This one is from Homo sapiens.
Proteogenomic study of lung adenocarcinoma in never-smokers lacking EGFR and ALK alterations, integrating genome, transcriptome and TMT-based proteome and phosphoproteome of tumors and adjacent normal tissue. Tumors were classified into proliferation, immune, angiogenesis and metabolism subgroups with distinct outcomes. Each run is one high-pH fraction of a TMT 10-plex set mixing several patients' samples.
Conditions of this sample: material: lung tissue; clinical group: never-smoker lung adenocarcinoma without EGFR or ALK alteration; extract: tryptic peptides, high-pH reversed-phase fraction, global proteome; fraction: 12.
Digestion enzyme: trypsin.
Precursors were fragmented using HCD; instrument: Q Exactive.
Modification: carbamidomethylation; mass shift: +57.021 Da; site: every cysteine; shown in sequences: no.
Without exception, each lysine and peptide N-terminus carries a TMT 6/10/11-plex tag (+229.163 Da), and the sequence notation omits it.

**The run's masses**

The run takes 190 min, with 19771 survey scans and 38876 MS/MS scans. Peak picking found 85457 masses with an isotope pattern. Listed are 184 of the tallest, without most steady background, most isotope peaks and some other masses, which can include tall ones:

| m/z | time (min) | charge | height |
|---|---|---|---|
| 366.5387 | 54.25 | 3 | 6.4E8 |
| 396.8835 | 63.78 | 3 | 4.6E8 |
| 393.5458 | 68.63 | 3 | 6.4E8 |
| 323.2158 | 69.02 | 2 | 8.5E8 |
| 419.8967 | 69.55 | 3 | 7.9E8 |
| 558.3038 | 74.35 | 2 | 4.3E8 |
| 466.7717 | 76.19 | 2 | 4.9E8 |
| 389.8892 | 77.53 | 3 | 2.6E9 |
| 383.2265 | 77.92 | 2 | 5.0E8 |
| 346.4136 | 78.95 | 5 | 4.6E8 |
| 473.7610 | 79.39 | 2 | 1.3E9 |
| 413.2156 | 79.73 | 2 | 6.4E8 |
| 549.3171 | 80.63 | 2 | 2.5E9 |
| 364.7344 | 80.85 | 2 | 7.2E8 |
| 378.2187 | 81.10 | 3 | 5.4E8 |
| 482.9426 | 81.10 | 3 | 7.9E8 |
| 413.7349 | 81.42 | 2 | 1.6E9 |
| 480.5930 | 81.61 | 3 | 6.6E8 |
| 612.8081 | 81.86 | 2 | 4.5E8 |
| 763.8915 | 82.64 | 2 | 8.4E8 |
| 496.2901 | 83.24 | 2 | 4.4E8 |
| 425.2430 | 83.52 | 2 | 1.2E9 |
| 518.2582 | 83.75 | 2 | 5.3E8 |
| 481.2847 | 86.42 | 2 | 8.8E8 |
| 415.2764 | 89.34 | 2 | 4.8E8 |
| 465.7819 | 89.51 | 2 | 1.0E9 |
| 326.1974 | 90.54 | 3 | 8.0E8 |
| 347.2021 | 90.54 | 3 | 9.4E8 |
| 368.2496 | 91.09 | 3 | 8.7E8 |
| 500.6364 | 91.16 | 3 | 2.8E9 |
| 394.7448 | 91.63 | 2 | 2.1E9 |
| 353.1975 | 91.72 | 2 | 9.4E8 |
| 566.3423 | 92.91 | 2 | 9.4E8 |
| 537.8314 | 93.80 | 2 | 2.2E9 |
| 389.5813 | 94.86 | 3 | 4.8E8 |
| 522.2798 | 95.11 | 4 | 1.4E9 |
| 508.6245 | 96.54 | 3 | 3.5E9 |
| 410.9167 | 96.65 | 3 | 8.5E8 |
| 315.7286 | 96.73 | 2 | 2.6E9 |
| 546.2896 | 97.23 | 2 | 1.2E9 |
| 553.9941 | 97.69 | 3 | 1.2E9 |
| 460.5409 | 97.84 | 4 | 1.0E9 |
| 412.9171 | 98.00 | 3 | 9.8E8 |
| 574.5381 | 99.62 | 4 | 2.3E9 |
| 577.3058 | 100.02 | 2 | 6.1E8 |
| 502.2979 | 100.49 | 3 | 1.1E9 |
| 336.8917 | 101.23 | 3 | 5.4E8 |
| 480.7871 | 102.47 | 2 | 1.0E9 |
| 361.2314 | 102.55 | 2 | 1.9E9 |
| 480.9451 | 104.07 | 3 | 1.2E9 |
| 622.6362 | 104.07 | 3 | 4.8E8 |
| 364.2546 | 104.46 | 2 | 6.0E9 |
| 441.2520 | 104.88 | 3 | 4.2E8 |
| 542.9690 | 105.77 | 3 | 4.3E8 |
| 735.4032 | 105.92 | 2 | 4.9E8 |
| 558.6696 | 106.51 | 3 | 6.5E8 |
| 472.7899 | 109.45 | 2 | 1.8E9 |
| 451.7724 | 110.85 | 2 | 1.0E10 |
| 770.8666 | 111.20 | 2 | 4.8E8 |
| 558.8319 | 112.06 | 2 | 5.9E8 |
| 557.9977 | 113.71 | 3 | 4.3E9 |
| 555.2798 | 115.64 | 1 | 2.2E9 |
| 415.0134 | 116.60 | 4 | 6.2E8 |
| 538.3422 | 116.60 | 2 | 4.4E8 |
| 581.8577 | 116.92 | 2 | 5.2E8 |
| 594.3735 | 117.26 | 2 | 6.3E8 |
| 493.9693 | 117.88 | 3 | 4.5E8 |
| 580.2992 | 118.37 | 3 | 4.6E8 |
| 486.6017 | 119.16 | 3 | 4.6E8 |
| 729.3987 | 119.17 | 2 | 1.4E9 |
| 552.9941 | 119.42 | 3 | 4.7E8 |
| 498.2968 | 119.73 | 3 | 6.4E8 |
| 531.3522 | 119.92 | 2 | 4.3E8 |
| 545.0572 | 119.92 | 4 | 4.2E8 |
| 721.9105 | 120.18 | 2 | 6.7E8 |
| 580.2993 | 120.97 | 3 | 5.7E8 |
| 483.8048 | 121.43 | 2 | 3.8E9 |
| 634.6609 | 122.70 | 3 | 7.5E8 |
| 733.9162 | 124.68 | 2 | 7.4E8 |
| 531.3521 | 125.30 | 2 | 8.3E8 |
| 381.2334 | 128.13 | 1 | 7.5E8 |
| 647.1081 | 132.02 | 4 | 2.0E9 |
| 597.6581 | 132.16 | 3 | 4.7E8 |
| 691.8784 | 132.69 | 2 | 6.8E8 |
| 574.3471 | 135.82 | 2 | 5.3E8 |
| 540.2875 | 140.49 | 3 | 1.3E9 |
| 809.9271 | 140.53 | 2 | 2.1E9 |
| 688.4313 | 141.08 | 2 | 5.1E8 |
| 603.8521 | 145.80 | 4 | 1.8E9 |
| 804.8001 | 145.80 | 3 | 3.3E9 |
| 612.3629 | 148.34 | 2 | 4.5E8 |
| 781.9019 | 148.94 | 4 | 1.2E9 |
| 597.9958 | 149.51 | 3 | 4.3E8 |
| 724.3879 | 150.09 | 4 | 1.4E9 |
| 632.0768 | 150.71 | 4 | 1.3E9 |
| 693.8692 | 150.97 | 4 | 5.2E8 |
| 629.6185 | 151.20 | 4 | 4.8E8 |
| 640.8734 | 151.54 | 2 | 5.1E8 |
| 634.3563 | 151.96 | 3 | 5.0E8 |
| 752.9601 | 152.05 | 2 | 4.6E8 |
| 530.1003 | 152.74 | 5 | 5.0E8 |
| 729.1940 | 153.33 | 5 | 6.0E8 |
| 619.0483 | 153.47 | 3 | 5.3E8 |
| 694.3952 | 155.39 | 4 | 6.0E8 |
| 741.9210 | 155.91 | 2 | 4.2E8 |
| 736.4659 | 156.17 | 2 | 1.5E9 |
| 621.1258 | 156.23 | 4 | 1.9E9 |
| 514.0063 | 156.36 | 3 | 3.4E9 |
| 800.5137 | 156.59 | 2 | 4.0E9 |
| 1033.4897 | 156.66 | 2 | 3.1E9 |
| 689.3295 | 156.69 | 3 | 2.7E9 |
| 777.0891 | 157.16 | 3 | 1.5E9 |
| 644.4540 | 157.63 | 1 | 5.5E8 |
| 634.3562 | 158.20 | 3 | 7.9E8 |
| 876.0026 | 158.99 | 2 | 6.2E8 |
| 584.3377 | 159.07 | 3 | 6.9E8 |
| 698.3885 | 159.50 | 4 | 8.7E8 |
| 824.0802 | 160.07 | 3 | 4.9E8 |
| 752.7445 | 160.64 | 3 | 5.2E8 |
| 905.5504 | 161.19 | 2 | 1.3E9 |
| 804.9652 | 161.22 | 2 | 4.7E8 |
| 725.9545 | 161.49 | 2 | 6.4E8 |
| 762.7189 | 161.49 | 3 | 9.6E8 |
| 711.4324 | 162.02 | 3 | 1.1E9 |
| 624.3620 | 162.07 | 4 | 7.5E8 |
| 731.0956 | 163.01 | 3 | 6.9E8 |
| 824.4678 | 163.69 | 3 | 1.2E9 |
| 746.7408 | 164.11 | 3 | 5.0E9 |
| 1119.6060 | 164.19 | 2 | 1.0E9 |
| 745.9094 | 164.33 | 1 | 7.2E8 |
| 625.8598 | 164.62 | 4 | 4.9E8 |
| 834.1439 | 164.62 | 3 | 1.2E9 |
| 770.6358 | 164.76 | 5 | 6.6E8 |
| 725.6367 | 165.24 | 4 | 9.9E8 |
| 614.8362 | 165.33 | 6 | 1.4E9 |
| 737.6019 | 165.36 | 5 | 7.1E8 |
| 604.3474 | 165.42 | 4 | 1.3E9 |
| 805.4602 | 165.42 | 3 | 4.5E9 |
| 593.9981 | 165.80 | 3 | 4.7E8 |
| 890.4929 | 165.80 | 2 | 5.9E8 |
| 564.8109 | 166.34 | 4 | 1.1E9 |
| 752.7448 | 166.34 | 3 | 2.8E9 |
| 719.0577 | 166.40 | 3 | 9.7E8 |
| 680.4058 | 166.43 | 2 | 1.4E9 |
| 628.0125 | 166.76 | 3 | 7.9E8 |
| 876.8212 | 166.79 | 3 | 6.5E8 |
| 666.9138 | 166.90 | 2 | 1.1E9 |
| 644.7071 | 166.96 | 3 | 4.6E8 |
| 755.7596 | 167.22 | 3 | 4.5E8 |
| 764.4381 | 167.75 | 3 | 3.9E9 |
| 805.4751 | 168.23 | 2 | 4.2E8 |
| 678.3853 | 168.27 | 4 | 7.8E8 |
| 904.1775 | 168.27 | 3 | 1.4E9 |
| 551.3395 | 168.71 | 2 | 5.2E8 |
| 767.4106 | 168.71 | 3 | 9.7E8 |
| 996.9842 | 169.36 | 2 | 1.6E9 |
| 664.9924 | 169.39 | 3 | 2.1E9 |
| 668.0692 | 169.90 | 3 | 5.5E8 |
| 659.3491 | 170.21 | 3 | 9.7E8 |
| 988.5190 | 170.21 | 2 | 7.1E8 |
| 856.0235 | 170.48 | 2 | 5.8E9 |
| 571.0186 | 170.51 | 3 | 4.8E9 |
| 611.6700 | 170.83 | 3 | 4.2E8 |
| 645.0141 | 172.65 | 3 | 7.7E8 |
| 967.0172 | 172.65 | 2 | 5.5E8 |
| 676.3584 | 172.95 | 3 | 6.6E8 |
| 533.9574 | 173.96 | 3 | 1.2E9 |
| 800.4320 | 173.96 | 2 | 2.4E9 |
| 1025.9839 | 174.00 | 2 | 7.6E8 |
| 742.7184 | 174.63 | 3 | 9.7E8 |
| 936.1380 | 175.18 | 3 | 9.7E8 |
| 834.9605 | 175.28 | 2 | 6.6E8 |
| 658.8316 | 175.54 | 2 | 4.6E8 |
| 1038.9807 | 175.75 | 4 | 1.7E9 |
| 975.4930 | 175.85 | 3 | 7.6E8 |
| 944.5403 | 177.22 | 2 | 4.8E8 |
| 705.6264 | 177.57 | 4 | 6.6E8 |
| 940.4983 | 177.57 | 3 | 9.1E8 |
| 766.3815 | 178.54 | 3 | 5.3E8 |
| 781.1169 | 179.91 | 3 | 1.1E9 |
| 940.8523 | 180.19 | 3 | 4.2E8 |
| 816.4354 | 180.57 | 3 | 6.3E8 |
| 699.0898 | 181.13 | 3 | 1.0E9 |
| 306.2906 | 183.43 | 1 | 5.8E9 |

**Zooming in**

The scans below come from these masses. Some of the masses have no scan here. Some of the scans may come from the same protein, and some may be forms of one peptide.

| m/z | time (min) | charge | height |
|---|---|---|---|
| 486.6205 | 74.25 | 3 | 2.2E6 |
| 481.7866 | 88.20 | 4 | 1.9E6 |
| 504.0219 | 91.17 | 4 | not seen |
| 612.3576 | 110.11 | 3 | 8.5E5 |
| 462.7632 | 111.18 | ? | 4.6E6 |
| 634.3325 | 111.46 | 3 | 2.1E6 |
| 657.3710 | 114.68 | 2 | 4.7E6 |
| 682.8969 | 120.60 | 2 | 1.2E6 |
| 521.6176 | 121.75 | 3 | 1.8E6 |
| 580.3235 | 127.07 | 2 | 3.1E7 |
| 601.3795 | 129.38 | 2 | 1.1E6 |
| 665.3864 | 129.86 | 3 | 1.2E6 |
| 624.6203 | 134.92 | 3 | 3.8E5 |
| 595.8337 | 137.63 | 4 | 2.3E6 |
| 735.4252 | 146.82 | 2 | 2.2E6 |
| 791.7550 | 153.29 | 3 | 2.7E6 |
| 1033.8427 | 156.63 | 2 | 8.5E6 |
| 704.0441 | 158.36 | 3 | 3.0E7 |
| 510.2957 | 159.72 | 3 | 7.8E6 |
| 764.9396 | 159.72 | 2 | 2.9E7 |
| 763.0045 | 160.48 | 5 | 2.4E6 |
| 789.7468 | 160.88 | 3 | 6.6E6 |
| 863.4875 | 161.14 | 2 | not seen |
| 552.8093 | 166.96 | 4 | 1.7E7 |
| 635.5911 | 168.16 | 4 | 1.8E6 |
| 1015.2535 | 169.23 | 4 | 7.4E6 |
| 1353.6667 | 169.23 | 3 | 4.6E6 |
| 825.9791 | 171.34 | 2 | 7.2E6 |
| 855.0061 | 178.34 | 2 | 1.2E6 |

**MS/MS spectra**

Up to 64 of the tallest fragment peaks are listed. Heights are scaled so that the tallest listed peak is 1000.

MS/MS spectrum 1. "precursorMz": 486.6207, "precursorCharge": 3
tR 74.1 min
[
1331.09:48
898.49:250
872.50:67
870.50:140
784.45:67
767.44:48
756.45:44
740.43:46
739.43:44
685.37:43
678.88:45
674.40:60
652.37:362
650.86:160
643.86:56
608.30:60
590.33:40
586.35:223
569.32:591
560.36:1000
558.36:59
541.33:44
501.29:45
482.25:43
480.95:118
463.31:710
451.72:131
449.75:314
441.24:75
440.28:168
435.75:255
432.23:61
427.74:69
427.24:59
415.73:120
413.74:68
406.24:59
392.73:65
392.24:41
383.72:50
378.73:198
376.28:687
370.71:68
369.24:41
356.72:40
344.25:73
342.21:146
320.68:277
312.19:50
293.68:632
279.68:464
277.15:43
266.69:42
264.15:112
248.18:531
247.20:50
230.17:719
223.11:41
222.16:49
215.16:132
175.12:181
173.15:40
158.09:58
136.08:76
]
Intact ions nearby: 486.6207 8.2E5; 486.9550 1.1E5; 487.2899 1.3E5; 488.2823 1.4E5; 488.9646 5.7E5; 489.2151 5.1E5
Best hit: RAEPTNPSK (prob. 99%)
From: Apoptosis-associated speck-like protein containing a CARD (PYCARD, Q9ULZ3)
Peak labels:
m/z 230.17: intact tag
m/z 293.68: b3^2
m/z 342.21: b4^2
m/z 376.28: y1
m/z 383.72: b5-18^2
m/z 392.73: b5^2
m/z 440.28: b2-17
m/z 441.24: b6-17^2
m/z 449.75: b6^2
m/z 463.31: y2
m/z 480.95: prec-17^3
m/z 558.36: a3
m/z 560.36: y3
m/z 569.32: b3-17
m/z 586.35: b3
m/z 674.40: y4
m/z 756.45: a5
m/z 784.45: b5
m/z 870.50: a6
m/z 872.50: y6
m/z 898.49: b6

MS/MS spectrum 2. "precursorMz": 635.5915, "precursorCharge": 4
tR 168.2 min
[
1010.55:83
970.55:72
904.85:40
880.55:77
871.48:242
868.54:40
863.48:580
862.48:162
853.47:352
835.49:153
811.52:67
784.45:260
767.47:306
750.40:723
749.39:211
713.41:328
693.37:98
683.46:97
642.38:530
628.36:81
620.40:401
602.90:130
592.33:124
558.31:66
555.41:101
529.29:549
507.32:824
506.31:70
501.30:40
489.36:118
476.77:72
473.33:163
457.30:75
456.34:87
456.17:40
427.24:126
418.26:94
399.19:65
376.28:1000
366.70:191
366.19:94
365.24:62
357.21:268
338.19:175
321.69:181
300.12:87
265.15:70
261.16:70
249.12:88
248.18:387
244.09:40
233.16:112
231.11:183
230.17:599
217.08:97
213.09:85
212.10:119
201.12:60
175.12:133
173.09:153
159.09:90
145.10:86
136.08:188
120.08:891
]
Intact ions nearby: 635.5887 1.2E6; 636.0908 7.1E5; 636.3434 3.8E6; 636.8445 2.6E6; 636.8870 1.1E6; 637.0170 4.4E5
Best hit: NGQLAASVETAGDSELFLMK (prob. 99%)
From: Fascin (FSCN1, Q16658)
Peak labels:
m/z 120.08: imm. F
m/z 145.10: int(TA-28)
m/z 173.09: int(TA)
m/z 217.08: int(SE)
m/z 230.17: intact tag
m/z 233.16: int(LF-28)
m/z 244.09: int(AGD)
m/z 261.16: int(LF)
m/z 376.28: y1
m/z 501.30: a3
m/z 507.32: y2
m/z 529.29: b3
m/z 620.40: y3
m/z 642.38: b4
m/z 713.41: b5
m/z 767.47: y4
m/z 784.45: b6
m/z 853.47: b7-18
m/z 871.48: b7
m/z 880.55: y5
m/z 970.55: b8

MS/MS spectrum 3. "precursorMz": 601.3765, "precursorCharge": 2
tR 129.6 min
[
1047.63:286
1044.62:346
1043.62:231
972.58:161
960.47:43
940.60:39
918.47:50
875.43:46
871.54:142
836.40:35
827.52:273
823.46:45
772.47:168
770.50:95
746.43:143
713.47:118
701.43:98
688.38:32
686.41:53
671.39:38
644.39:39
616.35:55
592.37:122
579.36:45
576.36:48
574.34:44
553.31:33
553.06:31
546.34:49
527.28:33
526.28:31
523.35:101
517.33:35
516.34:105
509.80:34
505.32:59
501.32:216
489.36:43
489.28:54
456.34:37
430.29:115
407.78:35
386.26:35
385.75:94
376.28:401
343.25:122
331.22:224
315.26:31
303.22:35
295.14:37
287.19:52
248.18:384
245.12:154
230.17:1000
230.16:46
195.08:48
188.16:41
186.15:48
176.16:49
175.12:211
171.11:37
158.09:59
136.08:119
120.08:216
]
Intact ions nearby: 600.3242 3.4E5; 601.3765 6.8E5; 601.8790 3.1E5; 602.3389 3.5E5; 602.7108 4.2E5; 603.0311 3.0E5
Best hit: TVAVIGGISR (prob. 99%)
From: Probable ATP-dependent RNA helicase DDX23 (DDX23, Q9BUQ8)
Peak labels:
m/z 158.09: y1-17
m/z 175.12: y1
m/z 230.17: intact tag
m/z 245.12: y2-17
m/z 303.22: a1
m/z 331.22: b1
m/z 430.29: b2
m/z 489.28: y5
m/z 501.32: b3
m/z 592.37: prec-18^2
m/z 701.43: y7
m/z 713.47: b5
m/z 770.50: b6
m/z 772.47: y8
m/z 827.52: b7
m/z 871.54: y9
m/z 940.60: b8

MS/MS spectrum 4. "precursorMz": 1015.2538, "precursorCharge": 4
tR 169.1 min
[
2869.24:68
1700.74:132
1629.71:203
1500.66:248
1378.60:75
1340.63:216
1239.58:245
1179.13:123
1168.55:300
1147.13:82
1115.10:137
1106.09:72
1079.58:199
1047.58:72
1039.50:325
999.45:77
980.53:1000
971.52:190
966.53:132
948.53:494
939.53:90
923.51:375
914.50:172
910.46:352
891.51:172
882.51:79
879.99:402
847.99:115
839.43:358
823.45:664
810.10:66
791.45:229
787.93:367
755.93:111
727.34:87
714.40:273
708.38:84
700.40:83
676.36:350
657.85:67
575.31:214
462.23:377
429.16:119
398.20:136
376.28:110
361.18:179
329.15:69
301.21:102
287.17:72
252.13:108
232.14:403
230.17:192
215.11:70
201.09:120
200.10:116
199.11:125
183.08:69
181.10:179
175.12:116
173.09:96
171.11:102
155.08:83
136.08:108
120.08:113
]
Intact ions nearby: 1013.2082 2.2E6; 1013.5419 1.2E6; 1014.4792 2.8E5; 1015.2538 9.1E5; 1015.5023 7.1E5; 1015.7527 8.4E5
Best hit: AM[+15.9949]ASINERPVIFALSNPTAQAECTAEEAYTLTEGR picked at isotope +1 (prob. 95%)
From: NAD-dependent malic enzyme, mitochondrial (ME2, P23368)
Peak labels:
m/z 120.08: imm. F
m/z 136.08: imm. Y
m/z 155.08: int(TA-18)
m/z 171.11: int(PT-28)
m/z 173.09: int(TA)
m/z 175.12: y1
m/z 181.10: y3^2
m/z 183.08: int(AE-18)
m/z 199.11: int(PT)
m/z 200.10: int(AQ)
m/z 201.09: int(AE)
m/z 215.11: y2-17
m/z 230.17: intact tag
m/z 232.14: y2
m/z 301.21: b1
m/z 329.15: int(QAE)
m/z 361.18: y3
m/z 398.20: int(PTAQ)
m/z 462.23: y4
m/z 575.31: y5
m/z 657.85: b10^2
m/z 676.36: y6
m/z 714.40: b11^2
m/z 787.93: b12^2
m/z 823.45: b13^2
m/z 839.43: y7
m/z 879.99: b14^2
m/z 910.46: y8
m/z 914.50: b15-18^2
m/z 923.51: b15^2
m/z 971.52: b16-18^2
m/z 980.53: b16^2
m/z 1039.50: y9
m/z 1079.58: b18^2
m/z 1106.09: b19-18^2
m/z 1115.10: b19^2
m/z 1168.55: y10
m/z 1179.13: b20^2
m/z 1239.58: y11
m/z 1340.63: y12
m/z 1500.66: y13
m/z 1629.71: y14
m/z 1700.74: y15

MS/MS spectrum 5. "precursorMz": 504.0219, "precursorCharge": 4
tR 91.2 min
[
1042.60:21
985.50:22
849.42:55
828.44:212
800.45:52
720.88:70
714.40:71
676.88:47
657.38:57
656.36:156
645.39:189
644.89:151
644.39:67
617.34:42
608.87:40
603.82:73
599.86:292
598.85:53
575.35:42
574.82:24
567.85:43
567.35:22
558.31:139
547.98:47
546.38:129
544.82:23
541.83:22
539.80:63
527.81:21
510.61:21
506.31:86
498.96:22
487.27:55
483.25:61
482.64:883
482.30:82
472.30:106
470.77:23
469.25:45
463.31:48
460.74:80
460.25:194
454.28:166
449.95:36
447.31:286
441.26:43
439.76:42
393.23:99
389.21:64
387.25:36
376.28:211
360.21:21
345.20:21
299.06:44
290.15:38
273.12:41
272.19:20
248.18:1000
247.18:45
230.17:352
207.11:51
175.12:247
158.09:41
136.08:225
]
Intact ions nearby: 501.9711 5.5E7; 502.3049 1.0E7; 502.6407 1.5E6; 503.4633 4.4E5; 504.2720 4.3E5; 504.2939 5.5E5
Best hit: YAHLSARPADEIAVDR (prob. 95%)
From: Fascin (FSCN1, Q16658)
Peak labels:
m/z 136.08: imm. Y
m/z 158.09: y1-17
m/z 175.12: y1
m/z 230.17: intact tag
m/z 273.12: y2-17
m/z 290.15: y2
m/z 389.21: y3
m/z 393.23: b1
m/z 460.25: y4
m/z 656.36: b10^2
m/z 720.88: b11^2
m/z 985.50: y9

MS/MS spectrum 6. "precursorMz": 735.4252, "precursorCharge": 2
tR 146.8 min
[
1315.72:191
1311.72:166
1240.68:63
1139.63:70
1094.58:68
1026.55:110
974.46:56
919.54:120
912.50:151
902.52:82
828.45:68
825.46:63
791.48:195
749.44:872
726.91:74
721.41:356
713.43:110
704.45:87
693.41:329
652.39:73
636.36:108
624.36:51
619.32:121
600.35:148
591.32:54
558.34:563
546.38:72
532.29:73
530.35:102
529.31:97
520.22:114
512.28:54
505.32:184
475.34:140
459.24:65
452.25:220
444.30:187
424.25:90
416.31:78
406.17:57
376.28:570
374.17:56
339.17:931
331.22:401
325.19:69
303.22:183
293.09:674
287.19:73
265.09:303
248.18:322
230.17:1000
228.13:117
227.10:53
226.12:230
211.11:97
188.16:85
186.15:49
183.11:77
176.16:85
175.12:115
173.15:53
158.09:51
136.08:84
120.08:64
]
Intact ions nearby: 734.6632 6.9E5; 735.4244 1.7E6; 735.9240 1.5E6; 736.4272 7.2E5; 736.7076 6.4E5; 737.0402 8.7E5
Best hit: TINYPFEK (prob. 99%)
From: NADH dehydrogenase [ubiquinone] iron-sulfur protein 8, mitochondrial (NDUFS8, O00217)
Peak labels:
m/z 120.08: imm. F
m/z 136.08: imm. Y
m/z 230.17: intact tag
m/z 303.22: a1
m/z 331.22: b1
m/z 374.17: int(PFE)
m/z 376.28: y1
m/z 416.31: a2
m/z 444.30: b2
m/z 505.32: y2
m/z 530.35: a3
m/z 558.34: b3
m/z 652.39: y3
m/z 693.41: a4
m/z 721.41: b4
m/z 726.91: prec-17^2
m/z 749.44: y4
m/z 912.50: y5
m/z 1026.55: y6
m/z 1094.58: b7
m/z 1139.63: y7

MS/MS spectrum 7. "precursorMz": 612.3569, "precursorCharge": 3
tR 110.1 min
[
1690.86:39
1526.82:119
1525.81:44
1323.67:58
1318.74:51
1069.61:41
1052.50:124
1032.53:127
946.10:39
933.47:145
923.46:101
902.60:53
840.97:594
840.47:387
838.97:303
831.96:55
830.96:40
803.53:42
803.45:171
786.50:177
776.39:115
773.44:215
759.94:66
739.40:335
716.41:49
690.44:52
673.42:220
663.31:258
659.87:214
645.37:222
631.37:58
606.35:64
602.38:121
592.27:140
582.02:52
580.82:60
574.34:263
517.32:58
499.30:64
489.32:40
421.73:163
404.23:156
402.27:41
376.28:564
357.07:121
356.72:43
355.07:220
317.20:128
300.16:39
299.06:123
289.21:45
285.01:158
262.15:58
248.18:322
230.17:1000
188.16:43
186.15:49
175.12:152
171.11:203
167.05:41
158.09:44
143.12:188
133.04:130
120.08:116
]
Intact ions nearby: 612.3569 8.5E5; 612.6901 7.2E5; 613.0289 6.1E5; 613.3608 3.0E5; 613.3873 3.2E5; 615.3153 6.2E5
Best hit: SSLGAQCVIASRK (prob. 99%)
From: 2,4-dienoyl-CoA reductase [(3E)-enoyl-CoA-producing], mitochondrial (DECR1, Q16698)
Peak labels:
m/z 133.04: imm. C(cam)
m/z 230.17: intact tag
m/z 289.21: a1
m/z 317.20: b1
m/z 376.28: y1
m/z 402.27: y5^2
m/z 404.23: b2
m/z 489.32: a3
m/z 517.32: b3
m/z 574.34: b4
m/z 602.38: y3-17
m/z 606.35: prec-18^3
m/z 631.37: y9^2
m/z 645.37: b5
m/z 659.87: y10^2
m/z 673.42: y4-17
m/z 690.44: y4
m/z 716.41: y11^2
m/z 759.94: y12^2
m/z 773.44: b6
m/z 786.50: y5-17
m/z 803.53: y5
m/z 902.60: y6
m/z 933.47: b7
m/z 1032.53: b8
m/z 1318.74: y10

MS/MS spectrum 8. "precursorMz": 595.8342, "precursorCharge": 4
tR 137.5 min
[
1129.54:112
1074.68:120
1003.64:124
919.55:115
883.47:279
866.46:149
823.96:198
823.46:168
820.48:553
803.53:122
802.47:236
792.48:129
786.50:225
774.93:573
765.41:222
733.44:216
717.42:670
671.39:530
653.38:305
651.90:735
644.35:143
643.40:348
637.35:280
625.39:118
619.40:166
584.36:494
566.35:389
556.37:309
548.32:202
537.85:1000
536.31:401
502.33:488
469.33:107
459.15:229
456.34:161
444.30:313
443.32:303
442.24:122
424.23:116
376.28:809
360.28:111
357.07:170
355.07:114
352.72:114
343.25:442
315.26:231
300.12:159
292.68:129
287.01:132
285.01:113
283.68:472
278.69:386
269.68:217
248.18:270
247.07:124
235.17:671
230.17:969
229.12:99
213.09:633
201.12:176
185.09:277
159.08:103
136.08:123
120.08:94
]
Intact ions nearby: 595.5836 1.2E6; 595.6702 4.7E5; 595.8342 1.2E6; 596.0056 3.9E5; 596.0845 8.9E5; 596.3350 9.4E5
Best hit: IM[+15.9949]ASSPDMDLATVSALRK (prob. 90%)
From: Pyrroline-5-carboxylate reductase 1, mitochondrial (PYCR1, P32322)
Peak labels:
m/z 230.17: intact tag
m/z 300.12: int(SPD)
m/z 315.26: a1
m/z 343.25: b1
m/z 376.28: y1
m/z 459.15: int(PDMD)
m/z 502.33: y7^2
m/z 537.85: y8^2
m/z 584.36: b4-64
m/z 651.90: y10^2
m/z 671.39: b5-64
m/z 717.42: y11^2
m/z 774.93: y12^2
m/z 786.50: y5-17
m/z 803.53: y5
m/z 823.46: y13^2
m/z 823.96: y13^2 13C
m/z 883.47: b7-64
m/z 1003.64: y7
m/z 1074.68: y8
m/z 1129.54: b9-64

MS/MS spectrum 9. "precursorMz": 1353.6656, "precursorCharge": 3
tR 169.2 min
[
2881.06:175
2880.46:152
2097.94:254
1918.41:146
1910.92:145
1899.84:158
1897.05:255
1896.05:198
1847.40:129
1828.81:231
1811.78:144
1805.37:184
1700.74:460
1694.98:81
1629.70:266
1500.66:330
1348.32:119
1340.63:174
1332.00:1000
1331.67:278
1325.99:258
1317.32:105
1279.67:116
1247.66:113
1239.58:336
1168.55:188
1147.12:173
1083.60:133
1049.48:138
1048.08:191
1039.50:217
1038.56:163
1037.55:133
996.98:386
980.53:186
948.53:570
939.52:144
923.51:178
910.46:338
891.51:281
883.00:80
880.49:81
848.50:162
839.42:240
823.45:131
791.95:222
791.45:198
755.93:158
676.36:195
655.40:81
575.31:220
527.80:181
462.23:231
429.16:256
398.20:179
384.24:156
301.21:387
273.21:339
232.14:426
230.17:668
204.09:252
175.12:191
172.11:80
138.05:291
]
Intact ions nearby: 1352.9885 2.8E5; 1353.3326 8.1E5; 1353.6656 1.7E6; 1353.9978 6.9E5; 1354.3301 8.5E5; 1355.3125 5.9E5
Best hit: AM[+15.9949]ASINERPVIFALSNPTAQAECTAEEAYTLTEGR picked at isotope +2 (prob. 70%); or AM[+15.9949]ASINERPVIFALSN[+0.9840]PTAQAECTAEEAYTLTEGR picked at isotope +1 (prob. 20%); or AMASINERP[+15.9949]VIFALSNPTAQAECTAEEAYTLTEGR picked at isotope +2 (prob. 10%)
From: NAD-dependent malic enzyme, mitochondrial (ME2, P23368)
Peak labels (first sequence):
m/z 175.12: y1
m/z 230.17: intact tag
m/z 232.14: y2
m/z 273.21: a1
m/z 301.21: b1
m/z 384.24: b2-64
m/z 398.20: int(PTAQ)
m/z 462.23: y4
m/z 575.31: y5
m/z 655.40: b5-64
m/z 676.36: y6
m/z 823.45: b13^2
m/z 839.42: y7
m/z 910.46: y8
m/z 923.51: b15^2
m/z 980.53: b16^2
m/z 1039.50: y9
m/z 1049.48: y19^2
m/z 1168.55: y10
m/z 1239.58: y11
m/z 1331.67: prec-64^3
m/z 1332.00: prec-64^3 13C
m/z 1340.63: y12
m/z 1500.66: y13
m/z 1629.70: y14
m/z 1694.98: b14-64
m/z 1700.74: y15
m/z 1805.37: y33^2
m/z 1811.78: y16-17
m/z 1828.81: y16
m/z 1896.05: b16-64
m/z 1897.05: b16-64 13C
m/z 1899.84: y17
m/z 2097.94: y19

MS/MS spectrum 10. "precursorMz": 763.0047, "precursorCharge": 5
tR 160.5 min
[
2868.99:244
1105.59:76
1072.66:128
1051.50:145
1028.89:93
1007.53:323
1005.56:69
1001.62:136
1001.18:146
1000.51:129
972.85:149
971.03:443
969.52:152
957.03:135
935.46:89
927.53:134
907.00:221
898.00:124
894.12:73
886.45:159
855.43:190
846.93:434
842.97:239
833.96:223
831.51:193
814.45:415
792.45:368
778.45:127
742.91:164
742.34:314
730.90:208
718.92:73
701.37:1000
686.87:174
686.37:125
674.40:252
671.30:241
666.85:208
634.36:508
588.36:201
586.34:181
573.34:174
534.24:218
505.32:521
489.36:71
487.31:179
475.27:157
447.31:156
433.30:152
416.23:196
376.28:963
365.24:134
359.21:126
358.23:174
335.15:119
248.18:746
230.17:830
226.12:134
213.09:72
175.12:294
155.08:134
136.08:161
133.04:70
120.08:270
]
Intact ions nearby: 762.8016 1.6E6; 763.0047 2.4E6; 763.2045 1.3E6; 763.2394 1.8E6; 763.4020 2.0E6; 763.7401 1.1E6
Best hit: ETLTPSELRDLVTQQLPHLM[+15.9949]PSNCGLEEK picked at isotope +1 (prob. 70%); or ETLTPSELRDLVTQQLPHLMP[+15.9949]SNCGLEEK picked at isotope +1 (prob. 10%); or ETLTPSELRDLVTQQLP[+15.9949]HLMPSNCGLEEK picked at isotope +1 (prob. 10%)
From: Protein S100-A14 (S100A14, Q9HCY8)
Peak labels (first sequence):
m/z 133.04: imm. C(cam)
m/z 230.17: intact tag
m/z 359.21: b1
m/z 376.28: y1
m/z 487.31: y2-18
m/z 505.32: y2
m/z 573.34: b3
m/z 634.36: y3
m/z 674.40: b4
m/z 686.37: b10^2
m/z 686.87: b10^2 13C
m/z 742.91: b11^2
m/z 792.45: b12^2
m/z 833.96: b13-18^2
m/z 842.97: b13^2
m/z 898.00: b14-18^2
m/z 907.00: b14^2
m/z 971.03: b15^2

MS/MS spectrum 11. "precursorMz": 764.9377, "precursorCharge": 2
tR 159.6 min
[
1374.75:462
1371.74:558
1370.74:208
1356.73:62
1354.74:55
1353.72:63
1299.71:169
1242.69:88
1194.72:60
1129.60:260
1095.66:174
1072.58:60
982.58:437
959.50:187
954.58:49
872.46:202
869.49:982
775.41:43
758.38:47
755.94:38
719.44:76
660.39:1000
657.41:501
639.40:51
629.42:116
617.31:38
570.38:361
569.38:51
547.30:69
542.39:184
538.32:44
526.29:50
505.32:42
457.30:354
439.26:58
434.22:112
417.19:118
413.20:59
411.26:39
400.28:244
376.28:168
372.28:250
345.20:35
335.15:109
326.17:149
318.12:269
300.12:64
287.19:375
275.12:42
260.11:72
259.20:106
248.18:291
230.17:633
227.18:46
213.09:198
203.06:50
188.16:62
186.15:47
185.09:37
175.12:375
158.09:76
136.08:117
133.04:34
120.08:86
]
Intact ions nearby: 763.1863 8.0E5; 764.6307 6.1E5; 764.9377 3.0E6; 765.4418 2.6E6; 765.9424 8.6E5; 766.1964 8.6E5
Best hit: GLGLSPDLIVCR (prob. 99%)
From: CTP synthase 2 (CTPS2, Q9NRF8)
Peak labels:
m/z 133.04: imm. C(cam)
m/z 158.09: y1-17
m/z 175.12: y1
m/z 185.09: int(SP)
m/z 213.09: int(PD)
m/z 227.18: int(LI)
m/z 230.17: intact tag
m/z 259.20: a1
m/z 260.11: int(VC)
m/z 287.19: b1
m/z 300.12: int(SPD)
m/z 318.12: y2-17
m/z 326.17: int(PDL)
m/z 335.15: y2
m/z 372.28: a2
m/z 400.28: b2
m/z 413.20: int(LSPD)
m/z 417.19: y3-17
m/z 434.22: y3
m/z 439.26: int(PDLI)
m/z 457.30: b3
m/z 538.32: int(PDLIV)
m/z 542.39: a4
m/z 547.30: y4
m/z 570.38: b4
m/z 629.42: a5
m/z 639.40: b5-18
m/z 657.41: b5
m/z 660.39: y5
m/z 755.94: prec-18^2
m/z 758.38: y6-17
m/z 775.41: y6
m/z 869.49: b7
m/z 872.46: y7
m/z 954.58: a8
m/z 959.50: y8
m/z 982.58: b8
m/z 1072.58: y9
m/z 1095.66: b9
m/z 1129.60: y10
m/z 1194.72: b10
m/z 1242.69: y11

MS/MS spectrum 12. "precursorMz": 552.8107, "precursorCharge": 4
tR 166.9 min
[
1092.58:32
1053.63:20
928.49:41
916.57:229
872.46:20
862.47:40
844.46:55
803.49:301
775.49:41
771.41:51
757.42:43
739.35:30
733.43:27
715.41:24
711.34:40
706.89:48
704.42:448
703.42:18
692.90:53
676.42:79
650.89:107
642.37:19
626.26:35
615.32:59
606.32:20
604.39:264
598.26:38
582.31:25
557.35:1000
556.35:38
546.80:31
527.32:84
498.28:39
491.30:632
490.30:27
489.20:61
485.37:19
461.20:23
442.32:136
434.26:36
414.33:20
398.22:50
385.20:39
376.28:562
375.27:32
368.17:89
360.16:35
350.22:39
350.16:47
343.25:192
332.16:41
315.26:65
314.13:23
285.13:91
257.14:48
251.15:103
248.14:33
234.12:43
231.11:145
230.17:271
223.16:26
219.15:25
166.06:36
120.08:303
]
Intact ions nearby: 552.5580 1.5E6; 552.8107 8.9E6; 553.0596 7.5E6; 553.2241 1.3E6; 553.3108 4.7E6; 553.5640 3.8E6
Best hit: none found

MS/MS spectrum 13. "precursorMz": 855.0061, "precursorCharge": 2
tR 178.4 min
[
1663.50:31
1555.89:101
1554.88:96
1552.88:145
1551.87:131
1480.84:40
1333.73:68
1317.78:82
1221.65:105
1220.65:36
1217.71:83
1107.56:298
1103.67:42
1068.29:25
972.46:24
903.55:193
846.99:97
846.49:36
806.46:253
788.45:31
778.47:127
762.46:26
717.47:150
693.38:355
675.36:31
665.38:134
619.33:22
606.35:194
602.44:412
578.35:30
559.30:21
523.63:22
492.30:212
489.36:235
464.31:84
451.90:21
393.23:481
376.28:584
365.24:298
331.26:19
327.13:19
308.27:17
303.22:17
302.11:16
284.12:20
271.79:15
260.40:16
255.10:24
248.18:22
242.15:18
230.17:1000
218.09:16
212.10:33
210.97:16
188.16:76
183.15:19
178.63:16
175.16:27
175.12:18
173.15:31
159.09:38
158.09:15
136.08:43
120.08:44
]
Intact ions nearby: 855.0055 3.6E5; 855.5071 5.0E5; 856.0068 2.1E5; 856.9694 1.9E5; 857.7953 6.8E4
Best hit: YVNSIWDLLK (prob. 99%)
From: Cullin-3 (CUL3, Q13618)
Peak labels:
m/z 136.08: imm. Y
m/z 159.09: imm. W
m/z 230.17: intact tag
m/z 302.11: int(WD)
m/z 365.24: a1
m/z 376.28: y1
m/z 393.23: b1
m/z 464.31: a2
m/z 489.36: y2
m/z 492.30: b2
m/z 578.35: a3
m/z 602.44: y3
m/z 606.35: b3
m/z 665.38: a4
m/z 675.36: b4-18
m/z 693.38: b4
m/z 717.47: y4
m/z 778.47: a5
m/z 788.45: b5-18
m/z 806.46: b5
m/z 846.49: prec-17^2
m/z 903.55: y5
m/z 1103.67: y7
m/z 1107.56: b7
m/z 1217.71: y8
m/z 1220.65: b8
m/z 1333.73: b9

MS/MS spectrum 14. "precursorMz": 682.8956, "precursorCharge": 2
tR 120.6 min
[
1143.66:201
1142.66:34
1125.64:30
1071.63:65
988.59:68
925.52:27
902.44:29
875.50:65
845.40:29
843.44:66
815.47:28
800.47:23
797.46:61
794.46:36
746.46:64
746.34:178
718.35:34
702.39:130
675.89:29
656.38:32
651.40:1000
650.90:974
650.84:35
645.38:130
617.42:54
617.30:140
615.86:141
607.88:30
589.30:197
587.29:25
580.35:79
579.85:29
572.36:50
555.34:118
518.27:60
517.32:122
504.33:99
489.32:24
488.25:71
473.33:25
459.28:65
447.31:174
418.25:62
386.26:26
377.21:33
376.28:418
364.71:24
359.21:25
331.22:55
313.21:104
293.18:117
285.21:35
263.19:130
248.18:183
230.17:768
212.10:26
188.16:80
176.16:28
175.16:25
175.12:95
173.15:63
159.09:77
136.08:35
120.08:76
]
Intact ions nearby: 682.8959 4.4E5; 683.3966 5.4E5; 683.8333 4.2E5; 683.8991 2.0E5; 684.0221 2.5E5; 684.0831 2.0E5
Best hit: M[+15.9949]LEEIQK (prob. 45%); or M[+15.9949]IEELQK (prob. 45%)
From: Guanylate-binding protein 2 (GBP2, P32456) (or a close relative)
Peak labels (first sequence):
m/z 230.17: intact tag
m/z 376.28: y1
m/z 377.21: b1
m/z 504.33: y2
m/z 555.34: b3-64
m/z 617.42: y3
m/z 650.90: prec-64^2
m/z 651.40: prec-64^2 13C
m/z 746.46: y4
m/z 797.46: b5-64
m/z 875.50: y5
m/z 925.52: b6-64
m/z 988.59: y6

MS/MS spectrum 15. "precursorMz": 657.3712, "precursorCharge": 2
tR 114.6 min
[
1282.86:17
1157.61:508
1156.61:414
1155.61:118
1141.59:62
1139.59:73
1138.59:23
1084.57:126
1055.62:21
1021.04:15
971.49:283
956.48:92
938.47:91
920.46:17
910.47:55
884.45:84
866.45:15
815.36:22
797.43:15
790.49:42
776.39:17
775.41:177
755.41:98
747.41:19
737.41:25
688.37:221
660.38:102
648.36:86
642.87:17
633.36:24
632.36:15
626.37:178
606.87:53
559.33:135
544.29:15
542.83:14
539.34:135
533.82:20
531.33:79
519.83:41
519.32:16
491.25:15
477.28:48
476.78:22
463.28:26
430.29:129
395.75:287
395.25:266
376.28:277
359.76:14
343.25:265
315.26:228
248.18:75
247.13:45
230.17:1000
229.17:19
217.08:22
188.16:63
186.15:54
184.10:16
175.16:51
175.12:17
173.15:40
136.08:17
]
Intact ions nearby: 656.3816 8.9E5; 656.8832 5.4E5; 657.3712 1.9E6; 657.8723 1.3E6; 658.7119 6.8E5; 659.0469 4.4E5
Best hit: LSEESYK (prob. 99%)
From: 14-3-3 protein zeta/delta (YWHAZ, P63104) (or a close relative)
Peak labels:
m/z 136.08: imm. Y
m/z 230.17: intact tag
m/z 315.26: a1
m/z 343.25: b1
m/z 376.28: y1
m/z 430.29: b2
m/z 531.33: a3
m/z 539.34: y2
m/z 559.33: b3
m/z 626.37: y3
m/z 648.36: prec-18^2
m/z 660.38: a4
m/z 688.37: b4
m/z 737.41: y4-18
m/z 747.41: a5
m/z 755.41: y4
m/z 775.41: b5
m/z 866.45: y5-18
m/z 884.45: y5
m/z 910.47: a6
m/z 920.46: b6-18
m/z 938.47: b6
m/z 971.49: y6

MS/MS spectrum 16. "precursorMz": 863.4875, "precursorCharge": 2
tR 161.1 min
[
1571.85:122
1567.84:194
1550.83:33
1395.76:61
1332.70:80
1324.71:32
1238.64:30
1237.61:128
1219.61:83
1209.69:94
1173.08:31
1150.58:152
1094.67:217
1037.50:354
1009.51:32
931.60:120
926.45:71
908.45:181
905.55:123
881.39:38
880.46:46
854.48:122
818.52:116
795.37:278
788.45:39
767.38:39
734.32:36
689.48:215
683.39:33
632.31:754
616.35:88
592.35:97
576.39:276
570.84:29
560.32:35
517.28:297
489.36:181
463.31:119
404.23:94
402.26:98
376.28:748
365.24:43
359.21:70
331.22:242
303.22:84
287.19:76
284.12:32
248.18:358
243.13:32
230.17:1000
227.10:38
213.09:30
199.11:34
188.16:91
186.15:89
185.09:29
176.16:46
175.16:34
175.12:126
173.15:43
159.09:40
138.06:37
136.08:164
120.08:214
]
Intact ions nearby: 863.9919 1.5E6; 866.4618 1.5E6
Best hit: TADDYLELSLK (prob. 99%)
From: Guanylate-binding protein 2 (GBP2, P32456)
Peak labels:
m/z 136.08: imm. Y
m/z 230.17: intact tag
m/z 243.13: int(LE)
m/z 303.22: a1
m/z 331.22: b1
m/z 376.28: y1
m/z 402.26: b2
m/z 489.36: y2
m/z 517.28: b3
m/z 576.39: y3
m/z 632.31: b4
m/z 689.48: y4
m/z 767.38: a5
m/z 795.37: b5
m/z 818.52: y5
m/z 854.48: prec-18^2
m/z 880.46: a6
m/z 908.45: b6
m/z 931.60: y6
m/z 1037.50: b7
m/z 1094.67: y7
m/z 1150.58: b8
m/z 1209.69: y8
m/z 1219.61: b9-18
m/z 1237.61: b9
m/z 1332.70: b10-18
m/z 1395.76: y10

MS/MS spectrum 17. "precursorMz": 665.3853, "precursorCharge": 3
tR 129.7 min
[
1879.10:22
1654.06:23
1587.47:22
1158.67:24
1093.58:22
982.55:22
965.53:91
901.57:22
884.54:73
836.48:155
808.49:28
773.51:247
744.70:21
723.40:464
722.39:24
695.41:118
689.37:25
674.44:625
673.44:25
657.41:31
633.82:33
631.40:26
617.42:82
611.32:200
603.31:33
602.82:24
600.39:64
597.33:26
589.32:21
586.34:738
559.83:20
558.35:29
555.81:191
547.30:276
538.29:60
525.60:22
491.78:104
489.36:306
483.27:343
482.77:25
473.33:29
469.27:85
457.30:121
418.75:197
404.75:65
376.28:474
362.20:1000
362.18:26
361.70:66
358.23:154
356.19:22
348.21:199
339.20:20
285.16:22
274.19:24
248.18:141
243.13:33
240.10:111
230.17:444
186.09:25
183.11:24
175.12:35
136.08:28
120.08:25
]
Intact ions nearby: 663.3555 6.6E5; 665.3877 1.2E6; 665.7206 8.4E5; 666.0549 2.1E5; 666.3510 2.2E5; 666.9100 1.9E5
Best hit: QVEHLEQQVGQLK (prob. 99%)
From: Involucrin (IVL, P07476)
Peak labels:
m/z 186.09: int(GQ)
m/z 230.17: intact tag
m/z 243.13: int(LE)
m/z 285.16: int(QVG)
m/z 356.19: int(QQV)
m/z 358.23: b1
m/z 362.20: b4^2
m/z 376.28: y1
m/z 418.75: b5^2
m/z 457.30: b2
m/z 483.27: b6^2
m/z 489.36: y2
m/z 538.29: b7-18^2
m/z 547.30: b7^2
m/z 558.35: a3
m/z 586.34: b3
m/z 600.39: y3-17
m/z 602.82: b8-17^2
m/z 603.31: b8-17^2 13C
m/z 611.32: b8^2
m/z 617.42: y3
m/z 657.41: y4-17
m/z 674.44: y4
m/z 689.37: b10^2
m/z 695.41: a4
m/z 723.40: b4
m/z 773.51: y5
m/z 808.49: a5
m/z 836.48: b5
m/z 884.54: y6-17
m/z 901.57: y6
m/z 965.53: b6
m/z 1093.58: b7
m/z 1158.67: y8

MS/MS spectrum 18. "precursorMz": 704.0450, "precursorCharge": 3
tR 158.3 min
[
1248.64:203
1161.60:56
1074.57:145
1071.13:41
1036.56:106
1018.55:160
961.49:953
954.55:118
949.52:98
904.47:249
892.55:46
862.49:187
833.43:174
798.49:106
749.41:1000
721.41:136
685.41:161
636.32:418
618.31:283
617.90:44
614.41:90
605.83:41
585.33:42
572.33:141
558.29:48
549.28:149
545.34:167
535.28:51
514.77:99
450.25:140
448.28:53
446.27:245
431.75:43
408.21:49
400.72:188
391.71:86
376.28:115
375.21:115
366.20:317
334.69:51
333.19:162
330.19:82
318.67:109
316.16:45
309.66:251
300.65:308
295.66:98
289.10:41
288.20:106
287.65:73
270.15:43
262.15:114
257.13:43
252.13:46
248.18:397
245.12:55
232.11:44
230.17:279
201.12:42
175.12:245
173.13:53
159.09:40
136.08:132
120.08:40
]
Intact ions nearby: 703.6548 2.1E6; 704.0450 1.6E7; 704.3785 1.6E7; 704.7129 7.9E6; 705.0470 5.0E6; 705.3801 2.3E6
Best hit: GM[+15.9949]TTLLSSLGAQCVIASR (prob. 99%)
From: 2,4-dienoyl-CoA reductase [(3E)-enoyl-CoA-producing], mitochondrial (DECR1, Q16698)
Peak labels:
m/z 173.13: int(LS-28)
m/z 175.12: y1
m/z 201.12: int(LS)
m/z 230.17: intact tag
m/z 245.12: y2-17
m/z 257.13: int(GAQ)
m/z 262.15: y2
m/z 289.10: int(QC)
m/z 316.16: y3-17
m/z 333.19: y3
m/z 408.21: y7-18^2
m/z 446.27: y4
m/z 535.28: b3
m/z 545.34: y5
m/z 572.33: b4-64
m/z 618.31: b4-18
m/z 636.32: b4
m/z 685.41: b5-64
m/z 721.41: a5
m/z 749.41: b5
m/z 798.49: b6-64
m/z 833.43: y7
m/z 862.49: b6
m/z 904.47: y8
m/z 949.52: b7
m/z 961.49: y9
m/z 1018.55: b8-18
m/z 1036.56: b8
m/z 1074.57: y10
m/z 1161.60: y11
m/z 1248.64: y12

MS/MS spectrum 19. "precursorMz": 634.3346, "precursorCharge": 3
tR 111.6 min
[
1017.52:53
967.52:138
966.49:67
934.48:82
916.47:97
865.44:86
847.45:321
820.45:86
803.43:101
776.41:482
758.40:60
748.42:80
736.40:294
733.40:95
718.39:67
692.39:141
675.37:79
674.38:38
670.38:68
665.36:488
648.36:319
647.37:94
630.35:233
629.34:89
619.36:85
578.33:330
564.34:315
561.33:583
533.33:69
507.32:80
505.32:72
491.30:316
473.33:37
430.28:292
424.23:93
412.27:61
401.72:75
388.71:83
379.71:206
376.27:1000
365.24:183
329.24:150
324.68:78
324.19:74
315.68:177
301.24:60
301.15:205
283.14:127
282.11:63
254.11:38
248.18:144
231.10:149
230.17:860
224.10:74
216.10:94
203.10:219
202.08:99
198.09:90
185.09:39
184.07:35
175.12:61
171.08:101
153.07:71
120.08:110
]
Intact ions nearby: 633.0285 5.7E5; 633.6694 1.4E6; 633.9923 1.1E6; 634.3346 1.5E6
Best hit: VTMSQASTEASSDK picked at isotope +1 (prob. 90%)
From: Protein-arginine deiminase type-2 (PADI2, Q9Y2J8)
Peak labels:
m/z 198.09: int(SQ-18)
m/z 203.10: int(TE-28)
m/z 216.10: int(SQ)
m/z 230.17: intact tag
m/z 231.10: int(TE)
m/z 301.24: a1
m/z 329.24: b1
m/z 376.27: y1
m/z 412.27: b2-18
m/z 430.28: b2
m/z 491.30: y2
m/z 533.33: a3
m/z 561.33: b3
m/z 578.33: y3
m/z 630.35: b4-18
m/z 648.36: b4
m/z 665.36: y4
m/z 718.39: y5-18
m/z 736.40: y5
m/z 748.42: a5
m/z 758.40: b5-18
m/z 776.41: b5
m/z 847.45: b6
m/z 865.44: y6
m/z 916.47: b7-18
m/z 934.48: b7
m/z 966.49: y7
m/z 1017.52: b8-18

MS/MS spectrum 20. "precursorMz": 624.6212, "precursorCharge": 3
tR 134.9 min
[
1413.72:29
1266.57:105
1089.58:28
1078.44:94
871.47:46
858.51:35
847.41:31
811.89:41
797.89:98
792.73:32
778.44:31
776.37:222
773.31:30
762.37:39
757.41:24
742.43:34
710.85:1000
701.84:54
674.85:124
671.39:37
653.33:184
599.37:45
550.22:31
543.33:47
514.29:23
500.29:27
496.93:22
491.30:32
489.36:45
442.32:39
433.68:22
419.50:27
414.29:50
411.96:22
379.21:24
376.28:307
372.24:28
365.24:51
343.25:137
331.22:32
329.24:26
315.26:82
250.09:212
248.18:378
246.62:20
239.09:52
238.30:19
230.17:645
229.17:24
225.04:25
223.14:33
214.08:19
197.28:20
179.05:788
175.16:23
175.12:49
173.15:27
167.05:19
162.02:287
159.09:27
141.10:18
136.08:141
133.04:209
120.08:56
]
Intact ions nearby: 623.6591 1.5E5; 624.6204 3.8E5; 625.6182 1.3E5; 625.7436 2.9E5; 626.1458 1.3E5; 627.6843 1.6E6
Best hit: LAEQAERYDDMAAC (prob. 99%)
From: 14-3-3 protein zeta/delta (YWHAZ, P63104)
Peak labels:
m/z 133.04: imm. C(cam)
m/z 136.08: imm. Y
m/z 179.05: y1
m/z 230.17: intact tag
m/z 250.09: y2
m/z 315.26: a1
m/z 343.25: b1
m/z 414.29: b2
m/z 514.29: b7^2
m/z 543.33: b3
m/z 550.22: int(RYDD)
m/z 653.33: b9^2
m/z 671.39: b4
m/z 701.84: b10-18^2
m/z 710.85: b10^2
m/z 742.43: b5
m/z 776.37: b11^2
m/z 811.89: b12^2
m/z 847.41: b13^2
m/z 871.47: b6

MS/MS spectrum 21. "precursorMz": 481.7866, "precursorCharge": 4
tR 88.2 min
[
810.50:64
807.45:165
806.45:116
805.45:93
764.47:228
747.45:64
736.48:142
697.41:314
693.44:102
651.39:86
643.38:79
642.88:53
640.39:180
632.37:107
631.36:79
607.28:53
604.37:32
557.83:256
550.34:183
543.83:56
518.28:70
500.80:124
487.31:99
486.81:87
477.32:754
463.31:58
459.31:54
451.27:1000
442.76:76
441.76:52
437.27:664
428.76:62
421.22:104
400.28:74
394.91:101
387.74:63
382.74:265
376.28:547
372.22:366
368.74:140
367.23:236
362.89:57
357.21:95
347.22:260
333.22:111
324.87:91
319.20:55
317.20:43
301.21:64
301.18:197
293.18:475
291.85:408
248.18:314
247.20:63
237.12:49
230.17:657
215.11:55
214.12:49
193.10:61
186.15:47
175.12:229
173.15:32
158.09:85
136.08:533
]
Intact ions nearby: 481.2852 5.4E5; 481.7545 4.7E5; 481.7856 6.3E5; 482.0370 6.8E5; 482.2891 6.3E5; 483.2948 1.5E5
Best hit: RAVHAHVNLGYTK (prob. 99%)
From: Protein NipSnap homolog 3A (NIPSNAP3A, Q9UFN0)
Peak labels:
m/z 136.08: imm. Y
m/z 214.12: int(VN)
m/z 230.17: intact tag
m/z 301.18: b6^3
m/z 347.22: b4^2
m/z 372.22: b8^3
m/z 376.28: y1
m/z 382.74: b5^2
m/z 442.76: b6-17^2
m/z 451.27: b6^2
m/z 459.31: y2-18
m/z 477.32: y2
m/z 500.80: b7^2
m/z 557.83: b8^2
m/z 640.39: y3
m/z 642.88: b10^2
m/z 643.38: b10^2 13C
m/z 693.44: b4
m/z 697.41: y4
m/z 736.48: a5
m/z 747.45: b5-17
m/z 764.47: b5
m/z 810.50: y5

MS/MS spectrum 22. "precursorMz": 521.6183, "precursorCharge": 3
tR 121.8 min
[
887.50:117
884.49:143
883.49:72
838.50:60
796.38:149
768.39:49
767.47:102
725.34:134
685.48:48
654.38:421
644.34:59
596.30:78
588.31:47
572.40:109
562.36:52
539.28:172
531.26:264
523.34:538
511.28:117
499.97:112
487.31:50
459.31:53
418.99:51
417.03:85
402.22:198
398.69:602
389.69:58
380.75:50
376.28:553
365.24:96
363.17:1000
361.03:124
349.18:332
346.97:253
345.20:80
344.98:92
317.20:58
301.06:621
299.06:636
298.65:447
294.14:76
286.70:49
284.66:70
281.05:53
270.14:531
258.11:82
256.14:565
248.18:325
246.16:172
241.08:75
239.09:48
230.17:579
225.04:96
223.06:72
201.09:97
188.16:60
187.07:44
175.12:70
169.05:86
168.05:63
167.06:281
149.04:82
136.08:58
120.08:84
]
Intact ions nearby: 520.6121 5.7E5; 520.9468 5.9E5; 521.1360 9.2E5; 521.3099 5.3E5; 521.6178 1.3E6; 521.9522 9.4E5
Best hit: DGHGEAIMFK (prob. 99%)
From: Protein-arginine deiminase type-2 (PADI2, Q9Y2J8)
Peak labels:
m/z 120.08: imm. F
m/z 187.07: int(GE)
m/z 201.09: int(EA)
m/z 230.17: intact tag
m/z 258.11: int(GEA)
m/z 270.14: b3^2
m/z 298.65: b4^2
m/z 317.20: a1
m/z 345.20: b1
m/z 363.17: b5^2
m/z 376.28: y1
m/z 389.69: b6-18^2
m/z 398.69: b6^2
m/z 402.22: b2
m/z 511.28: a3
m/z 523.34: y2
m/z 539.28: b3
m/z 596.30: b4
m/z 654.38: y3
m/z 725.34: b5
m/z 767.47: y4
m/z 768.39: a6
m/z 796.38: b6
m/z 838.50: y5

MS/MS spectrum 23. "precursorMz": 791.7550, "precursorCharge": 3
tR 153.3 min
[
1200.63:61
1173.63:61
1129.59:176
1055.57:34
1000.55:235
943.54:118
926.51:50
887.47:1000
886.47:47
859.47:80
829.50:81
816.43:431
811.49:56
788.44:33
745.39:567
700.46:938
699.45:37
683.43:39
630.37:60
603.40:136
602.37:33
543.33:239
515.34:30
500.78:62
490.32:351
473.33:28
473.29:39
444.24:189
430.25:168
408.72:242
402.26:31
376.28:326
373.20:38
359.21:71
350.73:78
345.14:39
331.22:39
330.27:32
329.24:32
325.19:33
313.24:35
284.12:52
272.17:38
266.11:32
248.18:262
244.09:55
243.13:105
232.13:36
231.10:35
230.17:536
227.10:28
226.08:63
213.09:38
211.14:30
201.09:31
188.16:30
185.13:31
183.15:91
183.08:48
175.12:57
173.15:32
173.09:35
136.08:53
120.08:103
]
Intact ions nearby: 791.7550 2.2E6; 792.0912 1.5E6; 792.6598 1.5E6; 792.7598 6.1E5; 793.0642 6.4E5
Best hit: EAISDAALEATENEPLNK (prob. 99%)
From: Zinc finger protein 638 (ZNF638, Q14966)
Peak labels:
m/z 173.09: int(AT)
m/z 183.08: int(EA-18)
m/z 183.15: int(PL-28)
m/z 185.13: int(AI)
m/z 201.09: int(EA)
m/z 211.14: int(PL)
m/z 213.09: int(TE-18)
m/z 226.08: int(EN-18)
m/z 227.10: int(EP)
m/z 230.17: intact tag
m/z 231.10: int(TE)
m/z 243.13: int(LE)
m/z 244.09: int(EN)
m/z 325.19: int(PLN)
m/z 331.22: a1
m/z 345.14: int(TEN)
m/z 350.73: y4^2
m/z 359.21: b1
m/z 376.28: y1
m/z 402.26: a2
m/z 430.25: b2
m/z 473.29: y2-17
m/z 490.32: y2
m/z 515.34: a3
m/z 543.33: b3
m/z 602.37: a4
m/z 603.40: y3
m/z 630.37: b4
m/z 683.43: y4-17
m/z 700.46: y4
m/z 745.39: b5
m/z 788.44: a6
m/z 811.49: y5-18
m/z 816.43: b6
m/z 829.50: y5
m/z 859.47: a7
m/z 887.47: b7
m/z 926.51: y6-17
m/z 943.54: y6
m/z 1000.55: b8
m/z 1055.57: y7-17
m/z 1129.59: b9
m/z 1173.63: y8
m/z 1200.63: b10

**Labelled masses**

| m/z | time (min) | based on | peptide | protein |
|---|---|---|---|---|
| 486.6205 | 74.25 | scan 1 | RAEPTNPSK | PYCARD |
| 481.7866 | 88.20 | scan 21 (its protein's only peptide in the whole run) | RAVHAHVNLGYTK | NIPSNAP3A (rests on one peptide) |
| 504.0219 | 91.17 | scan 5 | YAHLSARPADEIAVDR | FSCN1 |
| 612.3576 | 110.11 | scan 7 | SSLGAQCVIASRK | DECR1 |
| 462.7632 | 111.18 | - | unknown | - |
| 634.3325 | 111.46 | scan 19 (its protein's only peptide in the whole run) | VTMSQASTEASSDK picked at isotope +1 | PADI2 (rests on one peptide) |
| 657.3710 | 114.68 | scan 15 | LSEESYK | YWHAZ (or a close relative) |
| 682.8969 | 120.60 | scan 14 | M[+15.9949]LEEIQK (I or L uncertain) | GBP2 (or a close relative) |
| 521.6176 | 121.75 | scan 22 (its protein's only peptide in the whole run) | DGHGEAIMFK | PADI2 (rests on one peptide) |
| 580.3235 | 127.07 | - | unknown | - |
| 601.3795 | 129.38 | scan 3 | TVAVIGGISR | DDX23 |
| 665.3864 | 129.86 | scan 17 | QVEHLEQQVGQLK | IVL |
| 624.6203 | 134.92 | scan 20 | LAEQAERYDDMAAC | YWHAZ |
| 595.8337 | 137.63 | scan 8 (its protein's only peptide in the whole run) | IM[+15.9949]ASSPDMDLATVSALRK | PYCR1 (rests on one peptide) |
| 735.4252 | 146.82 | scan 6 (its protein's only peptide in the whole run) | TINYPFEK | NDUFS8 (rests on one peptide) |
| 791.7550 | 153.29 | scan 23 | EAISDAALEATENEPLNK | ZNF638 |
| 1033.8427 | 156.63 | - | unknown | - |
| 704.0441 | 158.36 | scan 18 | GM[+15.9949]TTLLSSLGAQCVIASR | DECR1 |
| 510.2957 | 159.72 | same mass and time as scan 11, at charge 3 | GLGLSPDLIVCR | CTPS2 |
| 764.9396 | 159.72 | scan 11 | GLGLSPDLIVCR | CTPS2 |
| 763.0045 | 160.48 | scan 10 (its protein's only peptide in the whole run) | ETLTPSELRDLVTQQLPHLM[+15.9949]PSNCGLEEK picked at isotope +1 (site uncertain) | S100A14 (rests on one peptide) |
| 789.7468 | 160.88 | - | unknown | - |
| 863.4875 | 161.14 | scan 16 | TADDYLELSLK | GBP2 |
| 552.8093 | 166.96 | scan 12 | unknown | - |
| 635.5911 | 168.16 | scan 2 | NGQLAASVETAGDSELFLMK | FSCN1 |
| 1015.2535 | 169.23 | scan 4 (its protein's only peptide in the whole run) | AM[+15.9949]ASINERPVIFALSNPTAQAECTAEEAYTLTEGR picked at isotope +1 | ME2 (rests on one peptide) |
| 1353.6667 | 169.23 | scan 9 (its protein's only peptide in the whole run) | AM[+15.9949]ASINERPVIFALSNPTAQAECTAEEAYTLTEGR picked at isotope +2 (modification uncertain) | ME2 (rests on one peptide) |
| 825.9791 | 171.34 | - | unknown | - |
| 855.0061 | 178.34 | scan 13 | YVNSIWDLLK | CUL3 |

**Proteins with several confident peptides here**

- Scans 2 and 5: 2 peptides of Fascin (FSCN1, Q16658). These scans cover residues 152-167 and 360-379 of its 493 residues.
- Scans 7 and 18: 2 peptides of 2,4-dienoyl-CoA reductase [(3E)-enoyl-CoA-producing], mitochondrial (DECR1, Q16698). These scans cover residues 74-92 of its 335 residues.
- Scans 14 and 16: 2 peptides of Guanylate-binding protein 2 (GBP2, P32456). These scans cover residues 195-205 and 503-509 of its 591 residues. 1 of the peptides could also come from a close relative.
- Scans 15 and 20: 2 peptides of 14-3-3 protein zeta/delta (YWHAZ, P63104). These scans cover residues 12-25 and 206-212 of its 245 residues. 1 of the peptides could also come from a close relative.
- Scans 19 and 22: 2 peptides of Protein-arginine deiminase type-2 (PADI2, Q9Y2J8). These scans cover residues 79-92 and 507-516 of its 665 residues.